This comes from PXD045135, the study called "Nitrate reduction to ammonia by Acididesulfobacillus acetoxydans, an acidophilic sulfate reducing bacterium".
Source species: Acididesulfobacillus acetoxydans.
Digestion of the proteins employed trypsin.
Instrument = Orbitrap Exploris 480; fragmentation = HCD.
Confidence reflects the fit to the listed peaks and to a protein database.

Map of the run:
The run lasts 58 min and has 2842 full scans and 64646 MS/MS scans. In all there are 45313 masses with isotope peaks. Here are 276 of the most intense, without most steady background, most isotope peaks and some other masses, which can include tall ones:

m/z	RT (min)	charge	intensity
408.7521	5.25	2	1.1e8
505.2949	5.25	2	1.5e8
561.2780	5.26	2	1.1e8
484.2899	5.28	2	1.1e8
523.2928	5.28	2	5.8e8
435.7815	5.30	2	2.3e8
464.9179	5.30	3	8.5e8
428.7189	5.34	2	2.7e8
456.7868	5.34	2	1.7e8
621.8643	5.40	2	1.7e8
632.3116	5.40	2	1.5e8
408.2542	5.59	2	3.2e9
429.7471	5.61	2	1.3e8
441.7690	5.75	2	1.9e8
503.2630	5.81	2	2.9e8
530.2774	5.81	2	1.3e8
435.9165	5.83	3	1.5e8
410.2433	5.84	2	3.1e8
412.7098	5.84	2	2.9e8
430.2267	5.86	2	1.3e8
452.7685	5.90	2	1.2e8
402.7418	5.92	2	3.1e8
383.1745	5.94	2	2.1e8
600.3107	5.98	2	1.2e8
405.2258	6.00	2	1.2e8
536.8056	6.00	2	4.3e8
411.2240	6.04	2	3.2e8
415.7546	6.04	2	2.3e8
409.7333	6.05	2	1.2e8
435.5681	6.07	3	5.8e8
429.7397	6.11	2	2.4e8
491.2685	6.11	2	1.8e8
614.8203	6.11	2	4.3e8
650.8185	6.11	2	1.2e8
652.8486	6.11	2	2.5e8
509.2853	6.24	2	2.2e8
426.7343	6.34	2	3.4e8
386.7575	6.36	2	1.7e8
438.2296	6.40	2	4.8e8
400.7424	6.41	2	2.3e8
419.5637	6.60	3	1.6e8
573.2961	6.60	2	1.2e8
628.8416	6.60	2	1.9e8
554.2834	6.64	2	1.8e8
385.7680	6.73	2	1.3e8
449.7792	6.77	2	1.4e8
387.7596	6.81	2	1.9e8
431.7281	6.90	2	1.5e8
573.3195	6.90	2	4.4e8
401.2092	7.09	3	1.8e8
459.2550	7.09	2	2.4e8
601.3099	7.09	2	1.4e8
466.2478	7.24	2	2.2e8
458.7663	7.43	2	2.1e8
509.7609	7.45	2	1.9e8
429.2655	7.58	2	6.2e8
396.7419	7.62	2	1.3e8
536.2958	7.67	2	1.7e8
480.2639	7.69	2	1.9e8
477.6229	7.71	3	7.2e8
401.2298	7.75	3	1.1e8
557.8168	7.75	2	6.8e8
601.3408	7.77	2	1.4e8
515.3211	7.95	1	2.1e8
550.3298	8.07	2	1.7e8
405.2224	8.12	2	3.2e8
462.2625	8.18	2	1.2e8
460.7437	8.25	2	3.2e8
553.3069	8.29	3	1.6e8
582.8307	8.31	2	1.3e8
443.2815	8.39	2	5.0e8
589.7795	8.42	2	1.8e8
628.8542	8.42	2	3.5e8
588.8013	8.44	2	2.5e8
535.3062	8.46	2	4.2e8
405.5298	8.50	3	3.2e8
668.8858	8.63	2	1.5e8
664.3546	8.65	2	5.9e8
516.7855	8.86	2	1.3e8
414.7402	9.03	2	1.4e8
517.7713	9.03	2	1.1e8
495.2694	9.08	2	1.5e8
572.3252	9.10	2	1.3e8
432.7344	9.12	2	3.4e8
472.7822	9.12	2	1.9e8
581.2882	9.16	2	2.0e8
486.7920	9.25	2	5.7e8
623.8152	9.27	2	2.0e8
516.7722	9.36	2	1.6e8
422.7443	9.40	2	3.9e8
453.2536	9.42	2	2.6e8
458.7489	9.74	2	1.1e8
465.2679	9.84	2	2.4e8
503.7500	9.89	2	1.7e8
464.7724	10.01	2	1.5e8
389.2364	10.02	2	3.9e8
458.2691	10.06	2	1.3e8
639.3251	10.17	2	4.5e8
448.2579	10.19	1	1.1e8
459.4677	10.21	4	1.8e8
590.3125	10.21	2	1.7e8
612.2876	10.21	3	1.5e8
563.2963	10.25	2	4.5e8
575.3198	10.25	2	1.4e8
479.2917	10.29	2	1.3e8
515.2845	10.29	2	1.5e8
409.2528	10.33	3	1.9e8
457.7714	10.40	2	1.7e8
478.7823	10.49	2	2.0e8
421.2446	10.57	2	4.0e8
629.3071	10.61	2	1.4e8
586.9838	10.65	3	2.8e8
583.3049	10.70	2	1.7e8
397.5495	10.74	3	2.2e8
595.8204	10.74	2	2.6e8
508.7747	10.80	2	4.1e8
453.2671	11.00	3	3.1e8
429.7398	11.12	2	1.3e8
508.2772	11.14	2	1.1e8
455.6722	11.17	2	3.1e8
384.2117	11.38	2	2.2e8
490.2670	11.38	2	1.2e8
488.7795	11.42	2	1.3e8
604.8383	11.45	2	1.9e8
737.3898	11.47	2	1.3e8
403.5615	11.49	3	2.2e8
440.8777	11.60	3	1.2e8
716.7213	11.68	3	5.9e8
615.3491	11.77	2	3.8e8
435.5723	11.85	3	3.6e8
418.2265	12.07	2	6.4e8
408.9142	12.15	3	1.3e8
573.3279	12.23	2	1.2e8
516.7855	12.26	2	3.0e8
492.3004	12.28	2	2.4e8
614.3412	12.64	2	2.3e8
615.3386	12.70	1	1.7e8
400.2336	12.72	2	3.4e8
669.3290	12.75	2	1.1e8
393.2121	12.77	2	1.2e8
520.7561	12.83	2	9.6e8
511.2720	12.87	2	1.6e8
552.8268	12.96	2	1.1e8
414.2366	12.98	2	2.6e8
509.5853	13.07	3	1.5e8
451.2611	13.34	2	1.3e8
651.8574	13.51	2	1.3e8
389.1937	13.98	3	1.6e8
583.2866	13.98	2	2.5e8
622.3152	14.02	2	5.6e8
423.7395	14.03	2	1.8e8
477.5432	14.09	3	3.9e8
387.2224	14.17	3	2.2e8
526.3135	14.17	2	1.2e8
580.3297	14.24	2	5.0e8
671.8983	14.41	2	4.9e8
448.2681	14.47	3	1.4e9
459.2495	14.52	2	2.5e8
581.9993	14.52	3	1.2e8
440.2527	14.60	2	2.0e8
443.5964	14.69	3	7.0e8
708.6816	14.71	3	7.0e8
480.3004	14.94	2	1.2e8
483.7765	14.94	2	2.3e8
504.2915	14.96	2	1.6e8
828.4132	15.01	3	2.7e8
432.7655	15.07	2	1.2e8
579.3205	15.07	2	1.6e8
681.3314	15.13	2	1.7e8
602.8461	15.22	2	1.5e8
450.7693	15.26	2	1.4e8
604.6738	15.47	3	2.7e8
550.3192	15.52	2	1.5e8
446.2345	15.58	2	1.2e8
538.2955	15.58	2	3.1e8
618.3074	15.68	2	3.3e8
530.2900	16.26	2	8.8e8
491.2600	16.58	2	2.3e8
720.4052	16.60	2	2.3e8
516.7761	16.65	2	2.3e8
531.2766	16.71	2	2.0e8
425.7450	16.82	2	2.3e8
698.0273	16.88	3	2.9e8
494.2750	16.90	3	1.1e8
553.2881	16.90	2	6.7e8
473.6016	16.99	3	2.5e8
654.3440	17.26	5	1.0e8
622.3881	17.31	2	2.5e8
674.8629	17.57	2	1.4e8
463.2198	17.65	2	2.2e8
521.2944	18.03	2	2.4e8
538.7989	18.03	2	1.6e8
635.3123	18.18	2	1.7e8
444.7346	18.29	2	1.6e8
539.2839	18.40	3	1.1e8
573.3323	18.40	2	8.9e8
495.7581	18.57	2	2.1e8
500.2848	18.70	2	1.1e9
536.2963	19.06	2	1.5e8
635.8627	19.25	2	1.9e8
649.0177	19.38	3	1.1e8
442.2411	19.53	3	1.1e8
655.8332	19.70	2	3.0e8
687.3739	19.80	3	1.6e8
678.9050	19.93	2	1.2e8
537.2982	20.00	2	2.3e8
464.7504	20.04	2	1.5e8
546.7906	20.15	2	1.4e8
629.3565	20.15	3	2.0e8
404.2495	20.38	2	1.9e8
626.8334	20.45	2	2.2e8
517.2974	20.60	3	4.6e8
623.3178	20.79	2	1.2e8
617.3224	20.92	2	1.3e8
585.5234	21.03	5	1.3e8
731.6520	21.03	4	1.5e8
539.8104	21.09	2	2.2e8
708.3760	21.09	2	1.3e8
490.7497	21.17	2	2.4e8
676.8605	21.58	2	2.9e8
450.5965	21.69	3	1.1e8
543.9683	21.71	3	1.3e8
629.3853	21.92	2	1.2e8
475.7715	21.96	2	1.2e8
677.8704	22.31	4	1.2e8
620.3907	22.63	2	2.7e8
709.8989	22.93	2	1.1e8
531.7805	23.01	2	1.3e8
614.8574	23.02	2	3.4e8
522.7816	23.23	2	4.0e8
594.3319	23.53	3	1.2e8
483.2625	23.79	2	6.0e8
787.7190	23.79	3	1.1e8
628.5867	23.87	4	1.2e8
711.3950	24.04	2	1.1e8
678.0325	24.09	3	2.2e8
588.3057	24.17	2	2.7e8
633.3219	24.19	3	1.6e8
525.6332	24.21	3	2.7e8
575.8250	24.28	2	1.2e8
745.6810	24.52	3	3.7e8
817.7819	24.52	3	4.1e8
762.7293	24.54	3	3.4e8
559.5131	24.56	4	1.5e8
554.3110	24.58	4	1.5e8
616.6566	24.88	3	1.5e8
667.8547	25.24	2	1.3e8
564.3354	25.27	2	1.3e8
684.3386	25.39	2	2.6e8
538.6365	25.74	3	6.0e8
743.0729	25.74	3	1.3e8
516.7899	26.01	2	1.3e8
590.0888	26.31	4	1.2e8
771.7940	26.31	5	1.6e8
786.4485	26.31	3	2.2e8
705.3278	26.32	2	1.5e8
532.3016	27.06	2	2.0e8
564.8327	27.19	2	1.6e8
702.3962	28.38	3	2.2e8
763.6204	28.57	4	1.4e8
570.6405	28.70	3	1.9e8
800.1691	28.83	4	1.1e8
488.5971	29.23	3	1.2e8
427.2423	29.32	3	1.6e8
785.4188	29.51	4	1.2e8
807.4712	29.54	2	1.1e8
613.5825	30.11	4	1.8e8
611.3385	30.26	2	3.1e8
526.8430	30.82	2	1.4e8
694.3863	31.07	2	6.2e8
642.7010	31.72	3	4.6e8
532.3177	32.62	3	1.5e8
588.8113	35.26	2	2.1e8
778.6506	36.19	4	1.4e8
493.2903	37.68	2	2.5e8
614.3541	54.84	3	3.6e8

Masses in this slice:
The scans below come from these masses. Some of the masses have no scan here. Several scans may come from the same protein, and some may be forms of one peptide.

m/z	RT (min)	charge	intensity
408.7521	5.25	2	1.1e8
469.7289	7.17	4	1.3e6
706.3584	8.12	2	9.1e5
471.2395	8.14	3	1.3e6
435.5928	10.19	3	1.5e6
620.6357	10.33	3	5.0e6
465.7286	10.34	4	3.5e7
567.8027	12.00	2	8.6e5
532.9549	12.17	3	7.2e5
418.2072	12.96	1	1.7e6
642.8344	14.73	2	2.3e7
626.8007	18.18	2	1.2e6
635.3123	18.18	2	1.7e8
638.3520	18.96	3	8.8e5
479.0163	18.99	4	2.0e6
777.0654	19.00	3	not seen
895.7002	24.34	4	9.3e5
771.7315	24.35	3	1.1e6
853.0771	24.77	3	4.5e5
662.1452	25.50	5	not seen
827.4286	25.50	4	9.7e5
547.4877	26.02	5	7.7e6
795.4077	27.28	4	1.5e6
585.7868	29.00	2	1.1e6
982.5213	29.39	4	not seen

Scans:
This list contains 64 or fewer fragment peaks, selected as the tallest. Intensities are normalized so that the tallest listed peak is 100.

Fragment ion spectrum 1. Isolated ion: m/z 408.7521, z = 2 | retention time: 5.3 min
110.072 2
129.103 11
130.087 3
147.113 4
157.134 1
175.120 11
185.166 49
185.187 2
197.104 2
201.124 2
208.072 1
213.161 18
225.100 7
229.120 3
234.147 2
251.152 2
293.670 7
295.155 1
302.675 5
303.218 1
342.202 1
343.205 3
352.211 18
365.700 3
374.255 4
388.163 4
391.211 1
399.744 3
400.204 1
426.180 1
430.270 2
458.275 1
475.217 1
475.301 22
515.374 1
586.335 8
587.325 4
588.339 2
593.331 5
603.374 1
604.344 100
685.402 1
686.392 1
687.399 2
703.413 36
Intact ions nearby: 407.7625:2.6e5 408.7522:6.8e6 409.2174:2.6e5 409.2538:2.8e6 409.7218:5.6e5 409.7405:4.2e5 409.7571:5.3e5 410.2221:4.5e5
Possible sequences:
1. IVETAKR (confidence 99%)
Interpreted peaks: 175.120 is y1, 185.166 is a2, 201.124 is int(VE-CO), 213.161 is b2, 229.120 is int(VE), 293.670 is y5-H2O++, 302.675 is y5++, 303.218 is y2, 342.202 is b3, 343.205 is y6-H2O++, 352.211 is y6++, 374.255 is y3, 399.744 is p-H2O++, 458.275 is y4-NH3, 475.301 is y4, 586.335 is y5-H2O, 604.344 is y5, 685.402 is y6-H2O, 686.392 is y6-NH3, 703.413 is y6

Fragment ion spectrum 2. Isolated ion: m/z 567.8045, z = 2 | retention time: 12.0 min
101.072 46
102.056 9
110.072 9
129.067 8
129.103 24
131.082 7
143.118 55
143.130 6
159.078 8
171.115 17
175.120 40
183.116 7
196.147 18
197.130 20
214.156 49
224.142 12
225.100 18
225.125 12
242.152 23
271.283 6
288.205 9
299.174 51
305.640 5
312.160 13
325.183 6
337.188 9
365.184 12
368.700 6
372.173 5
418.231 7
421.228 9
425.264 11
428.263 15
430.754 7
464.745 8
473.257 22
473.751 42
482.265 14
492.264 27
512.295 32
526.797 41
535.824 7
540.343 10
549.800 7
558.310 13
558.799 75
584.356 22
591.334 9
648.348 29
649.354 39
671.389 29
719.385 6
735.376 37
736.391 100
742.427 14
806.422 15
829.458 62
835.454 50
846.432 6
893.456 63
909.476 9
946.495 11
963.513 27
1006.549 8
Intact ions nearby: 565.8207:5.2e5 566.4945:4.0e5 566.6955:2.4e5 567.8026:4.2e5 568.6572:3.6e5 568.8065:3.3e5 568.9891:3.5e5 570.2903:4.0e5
Possible sequences:
1. QLSASGVAVM[+15.9949]R (confidence 99%)
Interpreted peaks: 101.072 is a1, 175.120 is y1, 214.156 is a2, 224.142 is b2-H2O, 225.125 is b2-NH3, 242.152 is b2, 312.160 is b3-NH3, 421.228 is y3, 428.263 is y4-CH4SO, 492.264 is y4, 558.799 is p-H2O++, 584.356 is y6-CH4SO, 591.334 is y5, 648.348 is y6, 671.389 is y7-CH4SO, 735.376 is y7, 742.427 is y8-CH4SO, 806.422 is y8, 829.458 is y9-CH4SO, 893.456 is y9, 1006.549 is y10

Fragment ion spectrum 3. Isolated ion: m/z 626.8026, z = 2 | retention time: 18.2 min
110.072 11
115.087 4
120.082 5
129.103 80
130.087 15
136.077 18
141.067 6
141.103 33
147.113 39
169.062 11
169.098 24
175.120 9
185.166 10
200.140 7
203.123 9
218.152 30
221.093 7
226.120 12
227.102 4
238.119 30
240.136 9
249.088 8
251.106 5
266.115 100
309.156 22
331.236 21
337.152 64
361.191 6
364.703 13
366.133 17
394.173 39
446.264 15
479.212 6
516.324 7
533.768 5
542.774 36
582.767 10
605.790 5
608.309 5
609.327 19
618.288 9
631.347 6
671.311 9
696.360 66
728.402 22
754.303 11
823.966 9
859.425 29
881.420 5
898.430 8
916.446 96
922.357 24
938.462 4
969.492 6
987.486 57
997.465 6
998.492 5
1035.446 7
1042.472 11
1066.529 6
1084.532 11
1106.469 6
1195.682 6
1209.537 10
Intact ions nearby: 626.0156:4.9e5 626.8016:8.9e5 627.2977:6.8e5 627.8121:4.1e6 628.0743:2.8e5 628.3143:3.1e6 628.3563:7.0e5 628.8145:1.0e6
Possible sequences:
1. AN[-17.0265]PAGYSYDLAK (confidence 75%)
Interpreted peaks: 129.103 is y1-H2O, 130.087 is y1-NH3, 136.077 is imm. Y, 141.067 is a2, 141.103 is int(PA-CO), 147.113 is y1, 169.062 is b2, 169.098 is int(PA), 200.140 is y2-H2O, 218.152 is y2, 221.093 is int(GY), 226.120 is int(PAG), 238.119 is a3, 249.088 is b3-NH3, 251.106 is int(YS), 266.115 is b3, 309.156 is a4, 331.236 is y3, 337.152 is b4, 366.133 is int(SYD), 394.173 is b5, 446.264 is y4, 479.212 is int(SYDL), 533.768 is y10-H2O++, 542.774 is y10++, 582.767 is y11-NH3++, 609.327 is y5, 618.288 is p-NH3++, 696.360 is y6, 859.425 is y7, 898.430 is y8-H2O, 916.446 is y8, 922.357 is b9, 987.486 is y9, 1035.446 is b10, 1066.529 is y10-H2O, 1084.532 is y10

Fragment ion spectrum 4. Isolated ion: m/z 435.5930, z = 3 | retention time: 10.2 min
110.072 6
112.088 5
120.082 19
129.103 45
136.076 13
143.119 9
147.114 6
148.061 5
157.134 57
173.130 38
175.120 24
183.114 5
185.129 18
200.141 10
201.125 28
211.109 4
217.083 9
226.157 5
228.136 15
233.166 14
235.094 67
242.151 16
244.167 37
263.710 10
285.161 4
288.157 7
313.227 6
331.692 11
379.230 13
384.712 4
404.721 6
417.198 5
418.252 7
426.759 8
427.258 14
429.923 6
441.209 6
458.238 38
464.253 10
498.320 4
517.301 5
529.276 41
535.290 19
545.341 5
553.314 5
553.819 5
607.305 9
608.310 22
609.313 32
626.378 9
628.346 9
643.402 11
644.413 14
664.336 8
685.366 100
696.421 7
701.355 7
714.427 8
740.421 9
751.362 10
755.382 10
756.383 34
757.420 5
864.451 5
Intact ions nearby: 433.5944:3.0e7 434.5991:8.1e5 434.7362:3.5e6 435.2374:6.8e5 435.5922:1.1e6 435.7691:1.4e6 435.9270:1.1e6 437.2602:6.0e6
Possible sequences:
1. AKKLLSEAGYPK (confidence 90%)
Interpreted peaks: 129.103 is y1-H2O, 136.076 is imm. Y, 147.114 is y1, 183.114 is b2-NH3, 200.141 is b2, 226.157 is y2-H2O, 244.167 is y2, 464.253 is y4, 535.290 is y5, 553.314 is y10++, 553.819 is y10++ 13C, 664.336 is y6, 751.362 is y7, 864.451 is y8

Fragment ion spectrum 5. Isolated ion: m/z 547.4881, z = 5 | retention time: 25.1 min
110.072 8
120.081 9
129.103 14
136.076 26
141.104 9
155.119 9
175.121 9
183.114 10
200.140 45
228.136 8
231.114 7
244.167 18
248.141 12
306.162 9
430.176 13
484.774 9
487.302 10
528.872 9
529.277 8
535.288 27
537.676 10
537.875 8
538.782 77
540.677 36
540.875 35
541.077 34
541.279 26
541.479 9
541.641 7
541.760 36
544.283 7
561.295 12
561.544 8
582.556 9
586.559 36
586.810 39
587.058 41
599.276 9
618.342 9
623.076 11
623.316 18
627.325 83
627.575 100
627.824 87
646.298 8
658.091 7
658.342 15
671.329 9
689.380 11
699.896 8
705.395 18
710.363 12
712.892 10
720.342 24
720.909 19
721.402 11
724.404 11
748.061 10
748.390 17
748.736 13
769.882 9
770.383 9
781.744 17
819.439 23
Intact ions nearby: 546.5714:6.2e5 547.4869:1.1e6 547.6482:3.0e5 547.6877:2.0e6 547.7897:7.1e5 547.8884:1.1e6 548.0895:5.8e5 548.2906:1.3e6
Possible sequences:
1. NIYTILRSPHVNKDSREQFEMR (confidence 90%)
Interpreted peaks: 110.072 is imm. H, 120.081 is imm. F, 136.076 is imm. Y, 175.121 is y1, 200.140 is a2, 228.136 is b2, 306.162 is y2, 541.760 is y8++, 599.276 is y9++, 710.363 is y17+++, 720.342 is y11++, 748.061 is y18+++, 748.390 is y18+++ 13C, 769.882 is y12++, 770.383 is y12++ 13C, 781.744 is y19+++
Probably mixed in: RIEPLDTEAMAQIR (3+, m/z 548.29): 487.302 is y4, 618.342 is y5, 689.380 is y6, 724.404 is b6

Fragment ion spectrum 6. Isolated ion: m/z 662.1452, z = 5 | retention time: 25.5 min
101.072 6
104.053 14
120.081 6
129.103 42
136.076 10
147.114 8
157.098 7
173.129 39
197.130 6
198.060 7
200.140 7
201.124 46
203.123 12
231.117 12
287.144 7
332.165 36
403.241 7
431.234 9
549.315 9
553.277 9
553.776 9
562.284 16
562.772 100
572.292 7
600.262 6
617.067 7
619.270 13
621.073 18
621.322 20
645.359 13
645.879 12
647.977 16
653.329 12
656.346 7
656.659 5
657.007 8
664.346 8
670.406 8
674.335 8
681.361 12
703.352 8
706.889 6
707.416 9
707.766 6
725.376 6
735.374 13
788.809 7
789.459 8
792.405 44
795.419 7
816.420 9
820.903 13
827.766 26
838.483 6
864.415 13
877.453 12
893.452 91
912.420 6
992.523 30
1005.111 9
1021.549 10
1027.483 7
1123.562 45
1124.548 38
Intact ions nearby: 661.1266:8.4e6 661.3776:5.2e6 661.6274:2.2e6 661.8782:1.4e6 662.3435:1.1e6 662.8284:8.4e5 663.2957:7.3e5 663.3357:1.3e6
Possible sequences:
1. GVEANEILPPNMPGYKANPAGYSYDLAKAKK (confidence 60%)
Interpreted peaks: 104.053 is imm. M, 129.103 is a2, 136.076 is imm. Y, 147.114 is y1, 157.098 is b2, 600.262 is b6, 681.361 is y19+++, 795.419 is y22+++, 827.766 is y23+++, 1021.549 is y19++

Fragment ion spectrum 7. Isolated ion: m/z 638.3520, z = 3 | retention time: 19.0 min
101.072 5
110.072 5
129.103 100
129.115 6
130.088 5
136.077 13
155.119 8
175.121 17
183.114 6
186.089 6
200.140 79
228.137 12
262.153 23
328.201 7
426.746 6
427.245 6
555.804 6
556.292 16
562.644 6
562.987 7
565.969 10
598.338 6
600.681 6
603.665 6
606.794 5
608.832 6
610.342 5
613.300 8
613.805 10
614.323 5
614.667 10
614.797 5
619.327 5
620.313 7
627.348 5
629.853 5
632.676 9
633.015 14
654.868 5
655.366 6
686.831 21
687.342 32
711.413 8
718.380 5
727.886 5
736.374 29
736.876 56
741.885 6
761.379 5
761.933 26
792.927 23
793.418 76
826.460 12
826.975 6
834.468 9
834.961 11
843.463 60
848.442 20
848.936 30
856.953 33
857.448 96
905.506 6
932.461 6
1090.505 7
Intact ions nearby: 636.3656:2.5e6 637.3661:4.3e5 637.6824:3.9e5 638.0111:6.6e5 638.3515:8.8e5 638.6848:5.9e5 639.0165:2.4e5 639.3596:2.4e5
Possible sequences:
1. NIYTILRSPHVNKDSR (confidence 99%)
Interpreted peaks: 110.072 is imm. H, 129.115 is imm. R, 136.077 is imm. Y, 175.121 is y1, 200.140 is a2, 228.137 is b2, 262.153 is y2, 562.644 is y14+++, 598.338 is b10++, 619.327 is y5, 632.676 is p-NH3+++, 633.015 is p-NH3+++ 13C, 654.868 is y11++, 655.366 is y11++ 13C, 711.413 is y12++, 718.380 is y6, 761.933 is y13++, 826.460 is b14++, 834.468 is y14-H2O++, 834.961 is y14-NH3++, 843.463 is y14++

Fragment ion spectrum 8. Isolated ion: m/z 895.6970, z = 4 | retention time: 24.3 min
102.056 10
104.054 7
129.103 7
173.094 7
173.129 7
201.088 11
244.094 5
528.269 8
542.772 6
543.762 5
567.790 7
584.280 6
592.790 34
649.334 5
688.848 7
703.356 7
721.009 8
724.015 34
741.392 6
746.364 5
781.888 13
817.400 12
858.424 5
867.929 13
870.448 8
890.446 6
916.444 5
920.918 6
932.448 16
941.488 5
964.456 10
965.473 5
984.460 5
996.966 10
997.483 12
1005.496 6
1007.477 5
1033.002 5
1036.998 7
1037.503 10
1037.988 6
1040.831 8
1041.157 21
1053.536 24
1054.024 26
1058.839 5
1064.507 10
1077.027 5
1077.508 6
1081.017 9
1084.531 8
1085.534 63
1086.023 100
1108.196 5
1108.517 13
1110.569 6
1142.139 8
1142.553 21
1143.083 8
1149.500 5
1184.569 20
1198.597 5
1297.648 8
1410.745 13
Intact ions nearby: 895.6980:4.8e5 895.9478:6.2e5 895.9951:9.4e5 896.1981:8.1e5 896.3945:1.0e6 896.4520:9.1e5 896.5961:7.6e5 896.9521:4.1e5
Possible sequences:
1. TVNNRGVEANEILPPNM[+15.9949]PGYKANPAGYSYDLAK (confidence 90%)
Interpreted peaks: 102.056 is imm. E, 104.054 is imm. M, 129.103 is y1-H2O, 173.129 is a2, 528.269 is b10++, 542.772 is y10++, 584.280 is b11-NH3++, 592.790 is b11++, 649.334 is b12++, 724.015 is y20+++, 741.392 is b7, 870.448 is b8, 916.444 is y8, 941.488 is b9, 1036.998 is y19++, 1037.503 is b10-H2O, 1077.027 is y20-NH3++, 1084.531 is y10, 1085.534 is y20++, 1184.569 is b11, 1198.597 is y11, 1297.648 is b12, 1410.745 is b13

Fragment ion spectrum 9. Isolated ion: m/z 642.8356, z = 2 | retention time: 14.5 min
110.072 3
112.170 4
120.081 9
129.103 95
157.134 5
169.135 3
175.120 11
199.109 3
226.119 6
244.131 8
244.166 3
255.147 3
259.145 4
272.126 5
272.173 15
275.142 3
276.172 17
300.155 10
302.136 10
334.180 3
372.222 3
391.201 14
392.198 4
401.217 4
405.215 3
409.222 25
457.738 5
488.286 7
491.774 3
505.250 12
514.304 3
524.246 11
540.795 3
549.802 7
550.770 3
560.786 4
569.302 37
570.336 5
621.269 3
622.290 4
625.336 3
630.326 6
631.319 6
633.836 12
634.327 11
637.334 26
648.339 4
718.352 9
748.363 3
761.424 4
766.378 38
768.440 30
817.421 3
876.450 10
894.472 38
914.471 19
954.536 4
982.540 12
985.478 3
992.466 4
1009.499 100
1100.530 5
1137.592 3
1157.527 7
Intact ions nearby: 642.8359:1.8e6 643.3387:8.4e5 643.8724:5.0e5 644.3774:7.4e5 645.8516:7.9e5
Possible sequences:
1. FKDKELDFSR (confidence 99%)
Interpreted peaks: 120.081 is imm. F, 175.120 is y1, 244.131 is int(KD), 259.145 is b2-NH3, 276.172 is b2, 391.201 is b3, 392.198 is y3-NH3, 409.222 is y3, 505.250 is y8++, 524.246 is y4, 560.786 is y9-NH3++, 569.302 is y9++, 630.326 is b5-H2O, 633.836 is p-H2O++, 634.327 is p-NH3++, 637.334 is y5, 648.339 is b5, 748.363 is y6-H2O, 761.424 is b6, 766.378 is y6, 876.450 is b7, 894.472 is y7, 992.466 is y8-NH3, 1009.499 is y8, 1137.592 is y9

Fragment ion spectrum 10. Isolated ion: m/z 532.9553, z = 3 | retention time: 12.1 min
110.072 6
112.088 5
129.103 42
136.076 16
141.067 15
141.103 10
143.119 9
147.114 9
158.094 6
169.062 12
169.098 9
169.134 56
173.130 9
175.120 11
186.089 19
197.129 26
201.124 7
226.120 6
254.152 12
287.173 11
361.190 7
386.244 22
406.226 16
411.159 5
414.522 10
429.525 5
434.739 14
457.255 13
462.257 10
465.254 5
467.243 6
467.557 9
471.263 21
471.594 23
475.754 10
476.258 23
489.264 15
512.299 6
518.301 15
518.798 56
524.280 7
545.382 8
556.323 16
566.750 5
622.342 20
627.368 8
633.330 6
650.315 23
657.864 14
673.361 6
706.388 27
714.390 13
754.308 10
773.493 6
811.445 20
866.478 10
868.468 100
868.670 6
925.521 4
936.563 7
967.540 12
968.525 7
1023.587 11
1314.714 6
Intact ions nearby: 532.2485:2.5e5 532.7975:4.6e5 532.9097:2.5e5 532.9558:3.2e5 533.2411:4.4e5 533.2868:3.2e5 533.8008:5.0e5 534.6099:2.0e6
Possible sequences:
1. ANPAGYSYDLAKAKK (confidence 99%)
Interpreted peaks: 129.103 is y1-H2O, 136.076 is imm. Y, 147.114 is y1, 158.094 is a2, 169.062 is b2-NH3, 186.089 is b2, 471.263 is y13+++, 471.594 is y13+++ 13C, 512.299 is y9++, 545.382 is y5, 622.342 is y11++, 657.864 is y12++, 706.388 is y13++, 773.493 is y7, 936.563 is y8, 1023.587 is y9, 1314.714 is y12

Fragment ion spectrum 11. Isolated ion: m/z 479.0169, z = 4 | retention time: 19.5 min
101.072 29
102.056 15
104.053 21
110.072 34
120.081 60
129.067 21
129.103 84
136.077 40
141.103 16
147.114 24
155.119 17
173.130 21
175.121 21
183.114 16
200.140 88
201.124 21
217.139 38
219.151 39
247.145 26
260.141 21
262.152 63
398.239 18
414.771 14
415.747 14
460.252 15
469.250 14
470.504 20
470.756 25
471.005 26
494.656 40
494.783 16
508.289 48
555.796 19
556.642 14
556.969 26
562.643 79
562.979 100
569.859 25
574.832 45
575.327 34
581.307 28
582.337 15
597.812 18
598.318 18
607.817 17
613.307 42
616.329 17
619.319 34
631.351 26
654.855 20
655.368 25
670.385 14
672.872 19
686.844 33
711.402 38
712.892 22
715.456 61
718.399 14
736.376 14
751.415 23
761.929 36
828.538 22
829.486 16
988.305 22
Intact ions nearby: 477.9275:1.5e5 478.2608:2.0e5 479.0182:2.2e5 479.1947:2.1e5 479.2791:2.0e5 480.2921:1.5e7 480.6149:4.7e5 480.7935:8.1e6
Same neutral mass as scan 7, at another charge. Recurring here: that scan's y1, y2, y5, y11++, y12++, y13++ and y14+++.
Possible sequences:
1. NIYTILRSPHVNKDSR (confidence 99%)
Interpreted peaks: 110.072 is imm. H, 136.077 is imm. Y, 175.121 is y1, 200.140 is a2, 262.152 is y2, 508.289 is y13+++, 562.643 is y14+++, 562.979 is y14+++ 13C, 598.318 is y10++, 619.319 is y5, 654.855 is y11++, 711.402 is y12++, 761.929 is y13++

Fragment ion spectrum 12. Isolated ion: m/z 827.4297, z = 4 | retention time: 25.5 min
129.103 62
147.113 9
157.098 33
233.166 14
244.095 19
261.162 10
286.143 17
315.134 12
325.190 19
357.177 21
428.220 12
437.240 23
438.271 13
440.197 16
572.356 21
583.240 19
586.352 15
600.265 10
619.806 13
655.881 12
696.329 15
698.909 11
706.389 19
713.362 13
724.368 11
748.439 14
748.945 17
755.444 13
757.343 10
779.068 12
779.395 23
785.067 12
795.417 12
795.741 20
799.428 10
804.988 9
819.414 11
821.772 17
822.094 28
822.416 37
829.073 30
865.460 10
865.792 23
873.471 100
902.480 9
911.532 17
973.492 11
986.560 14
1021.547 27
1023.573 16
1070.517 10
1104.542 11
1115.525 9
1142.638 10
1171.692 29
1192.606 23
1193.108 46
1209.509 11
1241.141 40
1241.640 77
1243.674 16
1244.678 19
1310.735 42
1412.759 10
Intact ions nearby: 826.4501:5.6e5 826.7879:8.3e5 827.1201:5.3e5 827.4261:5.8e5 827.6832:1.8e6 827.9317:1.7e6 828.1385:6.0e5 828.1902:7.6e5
Against scan 10, the neutral mass is about 1709.85 Da heavier. Shared peaks include scan 10's y1, y9 and y13++.
Possible sequences:
1. GVEANEILPPNMPGYKANPAGYSYDLAKAKK (confidence 90%)
Interpreted peaks: 129.103 is a2, 147.113 is y1, 157.098 is b2, 286.143 is b3, 315.134 is int(EAN), 357.177 is b4, 428.220 is int(ANEI), 440.197 is int(PPNM), 583.240 is b6-NH3, 600.265 is b6, 696.329 is b7-NH3, 706.389 is y13++, 713.362 is b7, 795.417 is y22+++, 865.460 is y24+++, 865.792 is y24+++ 13C, 1021.547 is y19++, 1023.573 is y9, 1192.606 is y22++, 1193.108 is y22++ 13C, 1241.141 is y23++, 1241.640 is y23++ 13C, 1243.674 is y11, 1244.678 is y11 13C
Probably mixed in: IFGVKDKANVVPAGVIPPTSSSGIK (3+, m/z 827.81): 261.162 is b2, 873.471 is y9, 986.560 is y10, 1171.692 is b11, 1310.735 is y14

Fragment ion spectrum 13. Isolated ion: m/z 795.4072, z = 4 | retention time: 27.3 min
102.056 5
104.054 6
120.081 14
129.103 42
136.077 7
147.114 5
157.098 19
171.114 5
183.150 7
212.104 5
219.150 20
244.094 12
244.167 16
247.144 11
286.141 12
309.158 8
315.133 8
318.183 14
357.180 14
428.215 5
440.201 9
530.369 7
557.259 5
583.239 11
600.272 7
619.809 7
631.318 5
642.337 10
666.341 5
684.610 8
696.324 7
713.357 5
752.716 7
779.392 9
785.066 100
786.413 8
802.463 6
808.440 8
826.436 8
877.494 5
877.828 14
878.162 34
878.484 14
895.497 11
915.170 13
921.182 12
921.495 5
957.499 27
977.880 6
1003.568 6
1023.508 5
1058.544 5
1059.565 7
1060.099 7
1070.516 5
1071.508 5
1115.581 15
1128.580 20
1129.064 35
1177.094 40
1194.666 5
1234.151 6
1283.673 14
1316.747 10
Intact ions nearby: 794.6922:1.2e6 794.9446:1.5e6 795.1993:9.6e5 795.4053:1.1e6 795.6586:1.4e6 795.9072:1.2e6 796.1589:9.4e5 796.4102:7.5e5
Against scan 12, this peptide measures about 128.09 Da lighter. Shared peaks include that scan's b2, b3, b4, b6, b7 and y1. Shifted by that mass, divided by the ion's charge: that scan's y9 to 895.497 (y8 here), y11 to 1115.581 (y10 here), y13++ to 642.337 (y12++ here), y19++ to 957.499 (y18++ here), y22++ to 1128.580 (y21++ here).
Possible sequences:
1. GVEANEILPPNMPGYKANPAGYSYDLAKAK (confidence 99%)
Interpreted peaks: 102.056 is imm. E, 104.054 is imm. M, 129.103 is a2, 136.077 is imm. Y, 147.114 is y1, 157.098 is b2, 212.104 is int(PN), 244.094 is int(NE), 286.141 is b3, 309.158 is int(PPN), 315.133 is int(EAN), 357.180 is b4, 428.215 is int(ANEI), 440.201 is int(PPNM), 530.369 is y5, 583.239 is b6-NH3, 600.272 is b6, 642.337 is y12++, 696.324 is b7-NH3, 713.357 is b7, 752.716 is y21+++, 785.066 is y22+++, 826.436 is b8, 877.494 is y8-H2O, 895.497 is y8, 957.499 is y18++, 1023.508 is b20-H2O++, 1058.544 is y9, 1115.581 is y10, 1128.580 is y21++, 1177.094 is y22++, 1283.673 is y12

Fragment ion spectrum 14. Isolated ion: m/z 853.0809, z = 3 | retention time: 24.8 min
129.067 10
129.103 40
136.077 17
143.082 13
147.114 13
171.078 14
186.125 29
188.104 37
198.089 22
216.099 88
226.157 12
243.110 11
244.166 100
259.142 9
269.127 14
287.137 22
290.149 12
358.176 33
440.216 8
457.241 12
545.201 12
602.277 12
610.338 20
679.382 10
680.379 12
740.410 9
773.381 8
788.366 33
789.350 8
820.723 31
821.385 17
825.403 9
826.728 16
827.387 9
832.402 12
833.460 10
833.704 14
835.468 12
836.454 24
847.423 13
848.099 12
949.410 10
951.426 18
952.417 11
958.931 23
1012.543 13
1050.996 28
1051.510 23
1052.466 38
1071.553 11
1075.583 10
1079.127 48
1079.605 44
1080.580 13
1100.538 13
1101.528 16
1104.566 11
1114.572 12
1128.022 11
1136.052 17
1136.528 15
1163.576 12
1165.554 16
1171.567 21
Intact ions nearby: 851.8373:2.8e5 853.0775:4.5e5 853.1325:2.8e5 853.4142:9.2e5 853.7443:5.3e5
Possible sequences:
1. NTAAVGKPQM[+15.9949]GGTYLTYWQDDPK (confidence 99%)
Interpreted peaks: 129.103 is y1-H2O, 136.077 is imm. Y, 143.082 is int(AA), 147.114 is y1, 186.125 is int(GK), 188.104 is a2, 198.089 is b2-H2O, 216.099 is b2, 226.157 is y2-H2O, 244.166 is y2, 259.142 is a3, 269.127 is b3-H2O, 287.137 is b3, 358.176 is b4, 440.216 is b5-NH3, 457.241 is b5, 545.201 is int(WQDD), 602.277 is y5, 788.366 is y6, 951.426 is y7, 1050.996 is y18++, 1052.466 is y8, 1071.553 is b11, 1100.538 is y19++, 1136.052 is y20++, 1165.554 is y9, 1171.567 is y21++

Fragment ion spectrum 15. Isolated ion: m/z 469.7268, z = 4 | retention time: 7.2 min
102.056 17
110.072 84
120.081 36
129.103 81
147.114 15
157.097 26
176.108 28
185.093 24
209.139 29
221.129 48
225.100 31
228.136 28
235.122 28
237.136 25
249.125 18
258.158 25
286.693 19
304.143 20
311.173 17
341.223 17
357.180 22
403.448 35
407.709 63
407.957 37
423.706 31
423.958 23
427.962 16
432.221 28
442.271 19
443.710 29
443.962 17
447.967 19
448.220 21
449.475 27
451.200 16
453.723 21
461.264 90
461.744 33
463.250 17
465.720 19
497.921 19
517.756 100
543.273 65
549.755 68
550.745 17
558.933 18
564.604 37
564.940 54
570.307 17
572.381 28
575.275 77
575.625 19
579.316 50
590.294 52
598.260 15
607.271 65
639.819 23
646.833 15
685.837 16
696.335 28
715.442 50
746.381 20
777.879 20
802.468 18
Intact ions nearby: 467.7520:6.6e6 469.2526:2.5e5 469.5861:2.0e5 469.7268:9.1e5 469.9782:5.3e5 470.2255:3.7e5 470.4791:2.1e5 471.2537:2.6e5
Possible sequences:
1. SPHVNKDSREQFEM[+15.9949]R (confidence 90%)
Interpreted peaks: 102.056 is imm. E, 110.072 is imm. H, 120.081 is imm. F, 157.097 is a2, 185.093 is b2, 258.158 is y2-CH4SO, 304.143 is b3-H2O, 423.706 is y13++++, 423.958 is y13++++ 13C, 447.967 is y14++++, 448.220 is y14++++ 13C, 451.200 is y3, 517.756 is y8-CH4SO++, 549.755 is y8++, 564.604 is y13+++, 564.940 is y13+++ 13C, 575.275 is y9-CH4SO++, 598.260 is y4, 607.271 is y9++, 639.819 is b11++, 777.879 is b13++

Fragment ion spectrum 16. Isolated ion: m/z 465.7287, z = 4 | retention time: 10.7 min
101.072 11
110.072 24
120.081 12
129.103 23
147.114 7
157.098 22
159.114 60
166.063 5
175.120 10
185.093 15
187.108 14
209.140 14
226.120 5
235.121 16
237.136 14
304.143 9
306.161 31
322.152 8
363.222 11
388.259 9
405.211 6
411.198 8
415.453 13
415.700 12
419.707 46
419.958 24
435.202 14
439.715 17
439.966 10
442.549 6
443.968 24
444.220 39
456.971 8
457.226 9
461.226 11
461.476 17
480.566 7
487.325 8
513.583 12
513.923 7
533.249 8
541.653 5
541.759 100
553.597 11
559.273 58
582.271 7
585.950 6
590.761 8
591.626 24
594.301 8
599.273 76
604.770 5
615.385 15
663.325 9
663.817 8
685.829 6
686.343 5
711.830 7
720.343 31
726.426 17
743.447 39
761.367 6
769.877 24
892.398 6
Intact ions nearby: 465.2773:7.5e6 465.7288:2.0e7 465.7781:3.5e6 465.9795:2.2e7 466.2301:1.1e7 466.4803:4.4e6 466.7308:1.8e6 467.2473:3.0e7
Compared with scan 15, the neutral mass is about 15.99 Da lighter. Recurring here: that scan's b2. Moved by the same mass, divided by the ion's charge: that scan's y3 to 435.202, y4 to 582.271, y8++ to 541.759, y9++ to 599.273, y13+++ to 559.273.
Possible sequences:
1. SPHVNKDSREQFEMR (confidence 99%)
Interpreted peaks: 101.072 is imm. Q, 110.072 is imm. H, 120.081 is imm. F, 157.098 is a2, 175.120 is y1, 185.093 is b2, 209.140 is int(HV-CO), 235.121 is int(PH), 237.136 is int(HV), 304.143 is b3-H2O, 306.161 is y2, 322.152 is b3, 419.707 is y13++++, 419.958 is y13++++ 13C, 435.202 is y3, 442.549 is y10+++, 443.968 is y14++++, 444.220 is y14++++ 13C, 461.226 is p-H2O++++, 461.476 is p-NH3++++, 480.566 is y11+++, 513.583 is y12+++, 533.249 is y8-NH3++, 541.759 is y8++, 559.273 is y13+++, 582.271 is y4, 590.761 is y9-NH3++, 591.626 is y14+++, 599.273 is y9++, 663.325 is y10++, 711.830 is y11-NH3++, 720.343 is y11++, 761.367 is b7-NH3, 769.877 is y12++
Probably mixed in: SVQQVLQK (2+, m/z 465.28): 147.114 is y1, 187.108 is b2, 388.259 is y3, 487.325 is y4, 615.385 is y5, 743.447 is y6

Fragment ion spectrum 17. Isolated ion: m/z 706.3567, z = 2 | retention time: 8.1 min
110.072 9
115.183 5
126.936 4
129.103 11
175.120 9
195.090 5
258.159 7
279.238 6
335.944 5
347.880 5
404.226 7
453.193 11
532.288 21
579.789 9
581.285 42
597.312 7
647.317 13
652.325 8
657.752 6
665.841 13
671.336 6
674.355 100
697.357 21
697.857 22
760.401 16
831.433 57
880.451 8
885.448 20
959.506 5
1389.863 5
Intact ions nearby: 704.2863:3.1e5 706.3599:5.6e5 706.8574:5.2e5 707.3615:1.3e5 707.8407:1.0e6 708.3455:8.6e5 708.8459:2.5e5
Possible sequences:
1. AFD[-18.0106]HKALDQSAAR (confidence 85%)
Interpreted peaks: 110.072 is imm. H, 175.120 is y1, 404.226 is y4, 453.193 is b4, 532.288 is y5, 581.285 is b5, 597.312 is y11++, 647.317 is y6, 652.325 is b6, 697.357 is p-H2O++, 697.857 is p-NH3++, 760.401 is y7, 831.433 is y8, 880.451 is b8

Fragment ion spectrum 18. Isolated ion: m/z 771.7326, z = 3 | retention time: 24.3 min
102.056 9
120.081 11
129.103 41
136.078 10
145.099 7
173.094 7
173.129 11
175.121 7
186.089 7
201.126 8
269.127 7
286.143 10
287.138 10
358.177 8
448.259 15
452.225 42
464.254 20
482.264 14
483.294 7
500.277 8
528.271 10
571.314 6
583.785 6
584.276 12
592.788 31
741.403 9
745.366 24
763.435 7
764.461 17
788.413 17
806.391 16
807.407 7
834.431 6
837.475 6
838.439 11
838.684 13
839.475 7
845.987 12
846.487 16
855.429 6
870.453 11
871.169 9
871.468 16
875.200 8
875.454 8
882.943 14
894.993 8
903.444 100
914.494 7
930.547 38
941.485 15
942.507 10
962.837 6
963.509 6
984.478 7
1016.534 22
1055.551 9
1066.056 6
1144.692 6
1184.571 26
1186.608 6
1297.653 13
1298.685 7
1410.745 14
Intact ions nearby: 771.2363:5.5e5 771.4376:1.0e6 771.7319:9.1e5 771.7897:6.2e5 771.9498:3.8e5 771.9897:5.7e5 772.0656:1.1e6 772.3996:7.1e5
Relative to scan 8, the neutral mass is about 1266.58 Da lighter. The peaks in common include scan 8's b7, b8, b9, b10++, b11, b11++, b12 and b13.
Possible sequences:
1. TVNNRGVEANEILPPNMPGYK (confidence 99%)
Interpreted peaks: 102.056 is imm. E, 129.103 is y1-H2O, 136.078 is imm. Y, 173.129 is a2, 186.089 is int(AN), 201.126 is b2, 286.143 is int(GVE), 452.225 is y8++, 464.254 is y4, 528.271 is b10++, 583.785 is b11-H2O++, 584.276 is b11-NH3++, 592.788 is b11++, 741.403 is b7, 806.391 is y7, 870.453 is b8, 903.444 is y8, 941.485 is b9, 1016.534 is y9, 1184.571 is b11, 1297.653 is b12, 1410.745 is b13

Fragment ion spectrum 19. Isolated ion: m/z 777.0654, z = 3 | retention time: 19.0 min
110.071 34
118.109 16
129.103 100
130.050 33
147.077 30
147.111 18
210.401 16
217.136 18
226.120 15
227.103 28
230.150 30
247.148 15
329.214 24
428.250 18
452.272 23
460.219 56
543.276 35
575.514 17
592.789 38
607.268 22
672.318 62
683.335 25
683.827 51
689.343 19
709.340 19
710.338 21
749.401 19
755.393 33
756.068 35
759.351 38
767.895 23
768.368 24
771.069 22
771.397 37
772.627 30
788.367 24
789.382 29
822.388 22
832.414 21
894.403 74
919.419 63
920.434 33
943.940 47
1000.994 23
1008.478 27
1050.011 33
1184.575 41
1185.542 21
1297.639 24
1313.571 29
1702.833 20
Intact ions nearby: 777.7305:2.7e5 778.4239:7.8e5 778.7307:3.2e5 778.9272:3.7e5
Compared with scan 18, this peptide measures about 16.00 Da heavier. Recurring here: that scan's b11, b11++ and b12. Shifted by that mass, divided by the ion's charge: that scan's y7 to 822.388, y8++ to 460.219.
Possible sequences:
1. TVNNRGVEANEILPPNM[+15.9949]PGYK (confidence 90%)
Interpreted peaks: 129.103 is y1-H2O, 147.077 is y2-NH3++, 147.111 is y1, 460.219 is y8++, 592.789 is b11++, 771.069 is p-H2O+++, 771.397 is p-NH3+++, 822.388 is y7, 919.419 is y8, 1184.575 is b11, 1297.639 is b12

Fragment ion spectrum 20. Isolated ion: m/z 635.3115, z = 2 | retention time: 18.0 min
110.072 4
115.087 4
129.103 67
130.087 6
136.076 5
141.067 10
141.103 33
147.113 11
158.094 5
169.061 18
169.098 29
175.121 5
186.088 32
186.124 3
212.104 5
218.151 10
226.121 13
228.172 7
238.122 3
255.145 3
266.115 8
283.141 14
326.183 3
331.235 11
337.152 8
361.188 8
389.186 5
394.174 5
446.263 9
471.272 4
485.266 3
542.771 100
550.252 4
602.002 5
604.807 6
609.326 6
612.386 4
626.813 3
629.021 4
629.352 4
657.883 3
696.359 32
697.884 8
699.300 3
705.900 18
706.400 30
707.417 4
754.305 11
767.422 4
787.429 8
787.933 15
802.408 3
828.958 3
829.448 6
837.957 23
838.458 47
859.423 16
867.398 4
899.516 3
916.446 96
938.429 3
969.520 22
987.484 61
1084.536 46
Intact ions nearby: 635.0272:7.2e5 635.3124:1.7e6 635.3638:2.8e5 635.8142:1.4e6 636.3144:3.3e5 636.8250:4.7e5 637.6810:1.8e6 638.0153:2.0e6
Against scan 10, the neutral mass is about 327.24 Da lighter. The peaks in common include that scan's b2 and y1. Shifted by that mass: that scan's y5 to 218.151 (y2 here), y7 to 446.263 (y4 here), y8 to 609.326 (y5 here), y9 to 696.359 (y6 here), y12 to 987.484 (y9 here).
Possible sequences:
1. ANPAGYSYDLAK (confidence 99%)
Interpreted peaks: 129.103 is y1-H2O, 130.087 is y1-NH3, 136.076 is imm. Y, 141.103 is int(PA-CO), 147.113 is y1, 158.094 is a2, 169.061 is b2-NH3, 169.098 is int(PA), 186.088 is b2, 212.104 is int(NP), 218.151 is y2, 226.121 is int(PAG), 255.145 is a3, 266.115 is b3-NH3, 283.141 is b3, 331.235 is y3, 337.152 is b4-NH3, 389.186 is int(PAGY), 394.174 is b5-NH3, 446.263 is y4, 542.771 is y10++, 609.326 is y5, 696.359 is y6, 859.423 is y7, 916.446 is y8, 987.484 is y9, 1084.536 is y10

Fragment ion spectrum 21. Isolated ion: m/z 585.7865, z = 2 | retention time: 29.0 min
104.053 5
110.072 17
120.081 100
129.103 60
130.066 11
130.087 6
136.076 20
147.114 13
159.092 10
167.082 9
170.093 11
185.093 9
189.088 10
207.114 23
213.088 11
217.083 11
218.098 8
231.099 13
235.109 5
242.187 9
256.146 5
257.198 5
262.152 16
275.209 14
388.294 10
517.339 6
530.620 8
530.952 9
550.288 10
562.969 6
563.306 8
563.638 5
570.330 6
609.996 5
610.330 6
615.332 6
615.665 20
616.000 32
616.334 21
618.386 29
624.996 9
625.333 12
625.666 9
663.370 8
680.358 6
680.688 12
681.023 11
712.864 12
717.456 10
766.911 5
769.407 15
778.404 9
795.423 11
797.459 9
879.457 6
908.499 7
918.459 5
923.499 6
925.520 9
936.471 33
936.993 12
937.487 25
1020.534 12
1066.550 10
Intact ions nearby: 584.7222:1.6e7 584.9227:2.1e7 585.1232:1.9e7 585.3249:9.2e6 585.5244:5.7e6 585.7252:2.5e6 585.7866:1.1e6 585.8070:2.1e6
Possible sequences:
1. AYGTDILMMR (confidence 90%)
Interpreted peaks: 104.053 is imm. M, 136.076 is imm. Y, 207.114 is a2, 235.109 is b2, 550.288 is y4, 663.370 is y5, 778.404 is y6, 879.457 is y7, 918.459 is y8-H2O, 936.471 is y8

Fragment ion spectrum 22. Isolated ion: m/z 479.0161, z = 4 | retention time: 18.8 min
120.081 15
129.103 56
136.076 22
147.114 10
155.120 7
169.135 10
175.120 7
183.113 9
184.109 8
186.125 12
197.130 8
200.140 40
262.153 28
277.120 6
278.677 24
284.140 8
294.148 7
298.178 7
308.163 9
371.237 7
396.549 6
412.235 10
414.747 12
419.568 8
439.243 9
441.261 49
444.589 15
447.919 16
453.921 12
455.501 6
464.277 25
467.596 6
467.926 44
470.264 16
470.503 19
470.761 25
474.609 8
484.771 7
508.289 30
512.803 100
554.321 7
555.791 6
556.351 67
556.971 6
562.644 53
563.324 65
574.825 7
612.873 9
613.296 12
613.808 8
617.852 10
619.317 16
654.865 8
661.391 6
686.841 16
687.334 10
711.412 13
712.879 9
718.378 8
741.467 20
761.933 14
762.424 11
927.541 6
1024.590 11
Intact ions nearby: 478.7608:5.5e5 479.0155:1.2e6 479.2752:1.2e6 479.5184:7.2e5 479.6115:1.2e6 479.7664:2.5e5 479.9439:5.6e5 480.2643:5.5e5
The same neutral mass as scan 7, in a different charge state and at about the same time. Shared peaks include that scan's y1, y2, y5, y11++, y12++, y13++ and y14+++.
Possible sequences:
1. NIYTILRSPHVNKDSR (confidence 99%)
Interpreted peaks: 136.076 is imm. Y, 175.120 is y1, 200.140 is a2, 262.153 is y2, 470.264 is b12+++, 474.609 is y12+++, 508.289 is y13+++, 562.644 is y14+++, 619.317 is y5, 654.865 is y11++, 711.412 is y12++, 761.933 is y13++

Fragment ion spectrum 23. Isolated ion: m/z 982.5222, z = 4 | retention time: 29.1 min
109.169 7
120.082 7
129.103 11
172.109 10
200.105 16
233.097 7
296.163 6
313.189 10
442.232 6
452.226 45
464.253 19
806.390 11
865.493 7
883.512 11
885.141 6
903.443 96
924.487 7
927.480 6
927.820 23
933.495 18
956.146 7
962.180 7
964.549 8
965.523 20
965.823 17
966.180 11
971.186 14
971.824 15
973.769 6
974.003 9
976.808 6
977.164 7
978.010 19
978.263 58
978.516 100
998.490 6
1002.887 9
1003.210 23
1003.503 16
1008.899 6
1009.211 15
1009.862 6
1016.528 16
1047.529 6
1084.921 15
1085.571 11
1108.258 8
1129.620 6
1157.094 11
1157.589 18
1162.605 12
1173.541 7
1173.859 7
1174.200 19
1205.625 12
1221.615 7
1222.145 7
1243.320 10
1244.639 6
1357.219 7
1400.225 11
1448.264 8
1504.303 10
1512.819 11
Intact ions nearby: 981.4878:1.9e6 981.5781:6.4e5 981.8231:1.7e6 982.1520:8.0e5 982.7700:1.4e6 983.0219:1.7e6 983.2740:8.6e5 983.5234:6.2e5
Against scan 18, the neutral mass is about 1613.88 Da heavier. Recurring here: scan 18's y4, y7, y8, y8++ and y9.
Possible sequences:
1. QALEYAINKQDVLKTVNNRGVEANEILPPNMPGYK (confidence 90%)
Interpreted peaks: 129.103 is y1-H2O, 172.109 is a2, 200.105 is b2, 296.163 is b3-NH3, 313.189 is b3, 442.232 is b4, 452.226 is y8++, 464.253 is y4, 806.390 is y7, 885.141 is y24+++, 903.443 is y8, 933.495 is b25+++, 966.180 is y26+++, 971.186 is b26+++, 978.010 is p-H2O++++, 978.263 is p-NH3++++, 978.516 is p-NH3++++ 13C, 1016.528 is y9, 1108.258 is y30+++, 1129.620 is y10, 1157.094 is y21++, 1157.589 is y21++ 13C, 1162.605 is y31+++, 1205.625 is y32+++, 1243.320 is y33+++, 1504.303 is b27-NH3++, 1512.819 is b27++

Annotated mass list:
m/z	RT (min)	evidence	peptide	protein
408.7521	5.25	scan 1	IVETAKR	rpsJ
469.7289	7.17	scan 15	SPHVNKDSREQFEM[+15.9949]R	rpsJ
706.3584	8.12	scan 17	AFD[-18.0106]HKALDQSAAR	rpsJ
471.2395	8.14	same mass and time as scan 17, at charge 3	AFD[-18.0106]HKALDQSAAR	rpsJ
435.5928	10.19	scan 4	AKKLLSEAGYPK	Periplasmic oligopeptide-binding protein (A0A8S0WWL1)
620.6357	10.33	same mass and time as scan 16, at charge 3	SPHVNKDSREQFEMR	rpsJ
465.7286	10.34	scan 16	SPHVNKDSREQFEMR	rpsJ
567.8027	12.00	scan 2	QLSASGVAVM[+15.9949]R	Precorrin-6A reductase (A0A8S0VWL2)
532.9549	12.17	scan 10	ANPAGYSYDLAKAKK	Periplasmic oligopeptide-binding protein (A0A8S0WWL1)
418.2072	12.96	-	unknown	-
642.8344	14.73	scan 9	FKDKELDFSR	Periplasmic oligopeptide-binding protein (A0A8S0WWL1)
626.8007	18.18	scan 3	AN[-17.0265]PAGYSYDLAK (uncertain)	Periplasmic oligopeptide-binding protein (A0A8S0WWL1), if the peptide is right
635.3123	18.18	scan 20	ANPAGYSYDLAK	Periplasmic oligopeptide-binding protein (A0A8S0WWL1)
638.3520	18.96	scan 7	NIYTILRSPHVNKDSR	rpsJ
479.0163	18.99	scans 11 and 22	NIYTILRSPHVNKDSR	rpsJ
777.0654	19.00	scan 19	TVNNRGVEANEILPPNM[+15.9949]PGYK	Periplasmic oligopeptide-binding protein (A0A8S0WWL1)
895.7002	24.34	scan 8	TVNNRGVEANEILPPNM[+15.9949]PGYKANPAGYSYDLAK	Periplasmic oligopeptide-binding protein (A0A8S0WWL1)
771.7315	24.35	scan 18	TVNNRGVEANEILPPNMPGYK	Periplasmic oligopeptide-binding protein (A0A8S0WWL1)
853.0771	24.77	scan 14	NTAAVGKPQM[+15.9949]GGTYLTYWQDDPK	Periplasmic oligopeptide-binding protein (A0A8S0WWL1)
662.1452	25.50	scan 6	GVEANEILPPNMPGYKANPAGYSYDLAKAKK (uncertain)	Periplasmic oligopeptide-binding protein (A0A8S0WWL1), if the peptide is right
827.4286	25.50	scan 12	GVEANEILPPNMPGYKANPAGYSYDLAKAKK	Periplasmic oligopeptide-binding protein (A0A8S0WWL1)
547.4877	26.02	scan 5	NIYTILRSPHVNKDSREQFEMR	rpsJ
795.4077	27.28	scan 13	GVEANEILPPNMPGYKANPAGYSYDLAKAK	Periplasmic oligopeptide-binding protein (A0A8S0WWL1)
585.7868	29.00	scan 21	AYGTDILMMR	Precorrin-6A reductase (A0A8S0VWL2)
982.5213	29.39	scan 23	QALEYAINKQDVLKTVNNRGVEANEILPPNMPGYK	Periplasmic oligopeptide-binding protein (A0A8S0WWL1)

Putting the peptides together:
- Scans 1, 5, 7, 11, 15, 16, 17 and 22: 5 peptides of Small ribosomal subunit protein uS10 (rpsJ, A0A8S0X3J1). These scans cover residues 11-30 and 46-67 of its 101 residues.
- Scans 2 and 21: 2 peptides of Precorrin-6A reductase (DEACI_1646, A0A8S0VWL2). These scans cover residues 17-27 and 199-208 of its 310 residues.
- Scans 4, 8, 9, 10, 12, 13, 14, 18, 19, 20 and 23: 10 peptides of Periplasmic oligopeptide-binding protein (DEACI_1014, A0A8S0WWL1). These scans cover residues 43-65, 285-294 and 340-398 of its 569 residues. Scans 3 and 6 may belong here too.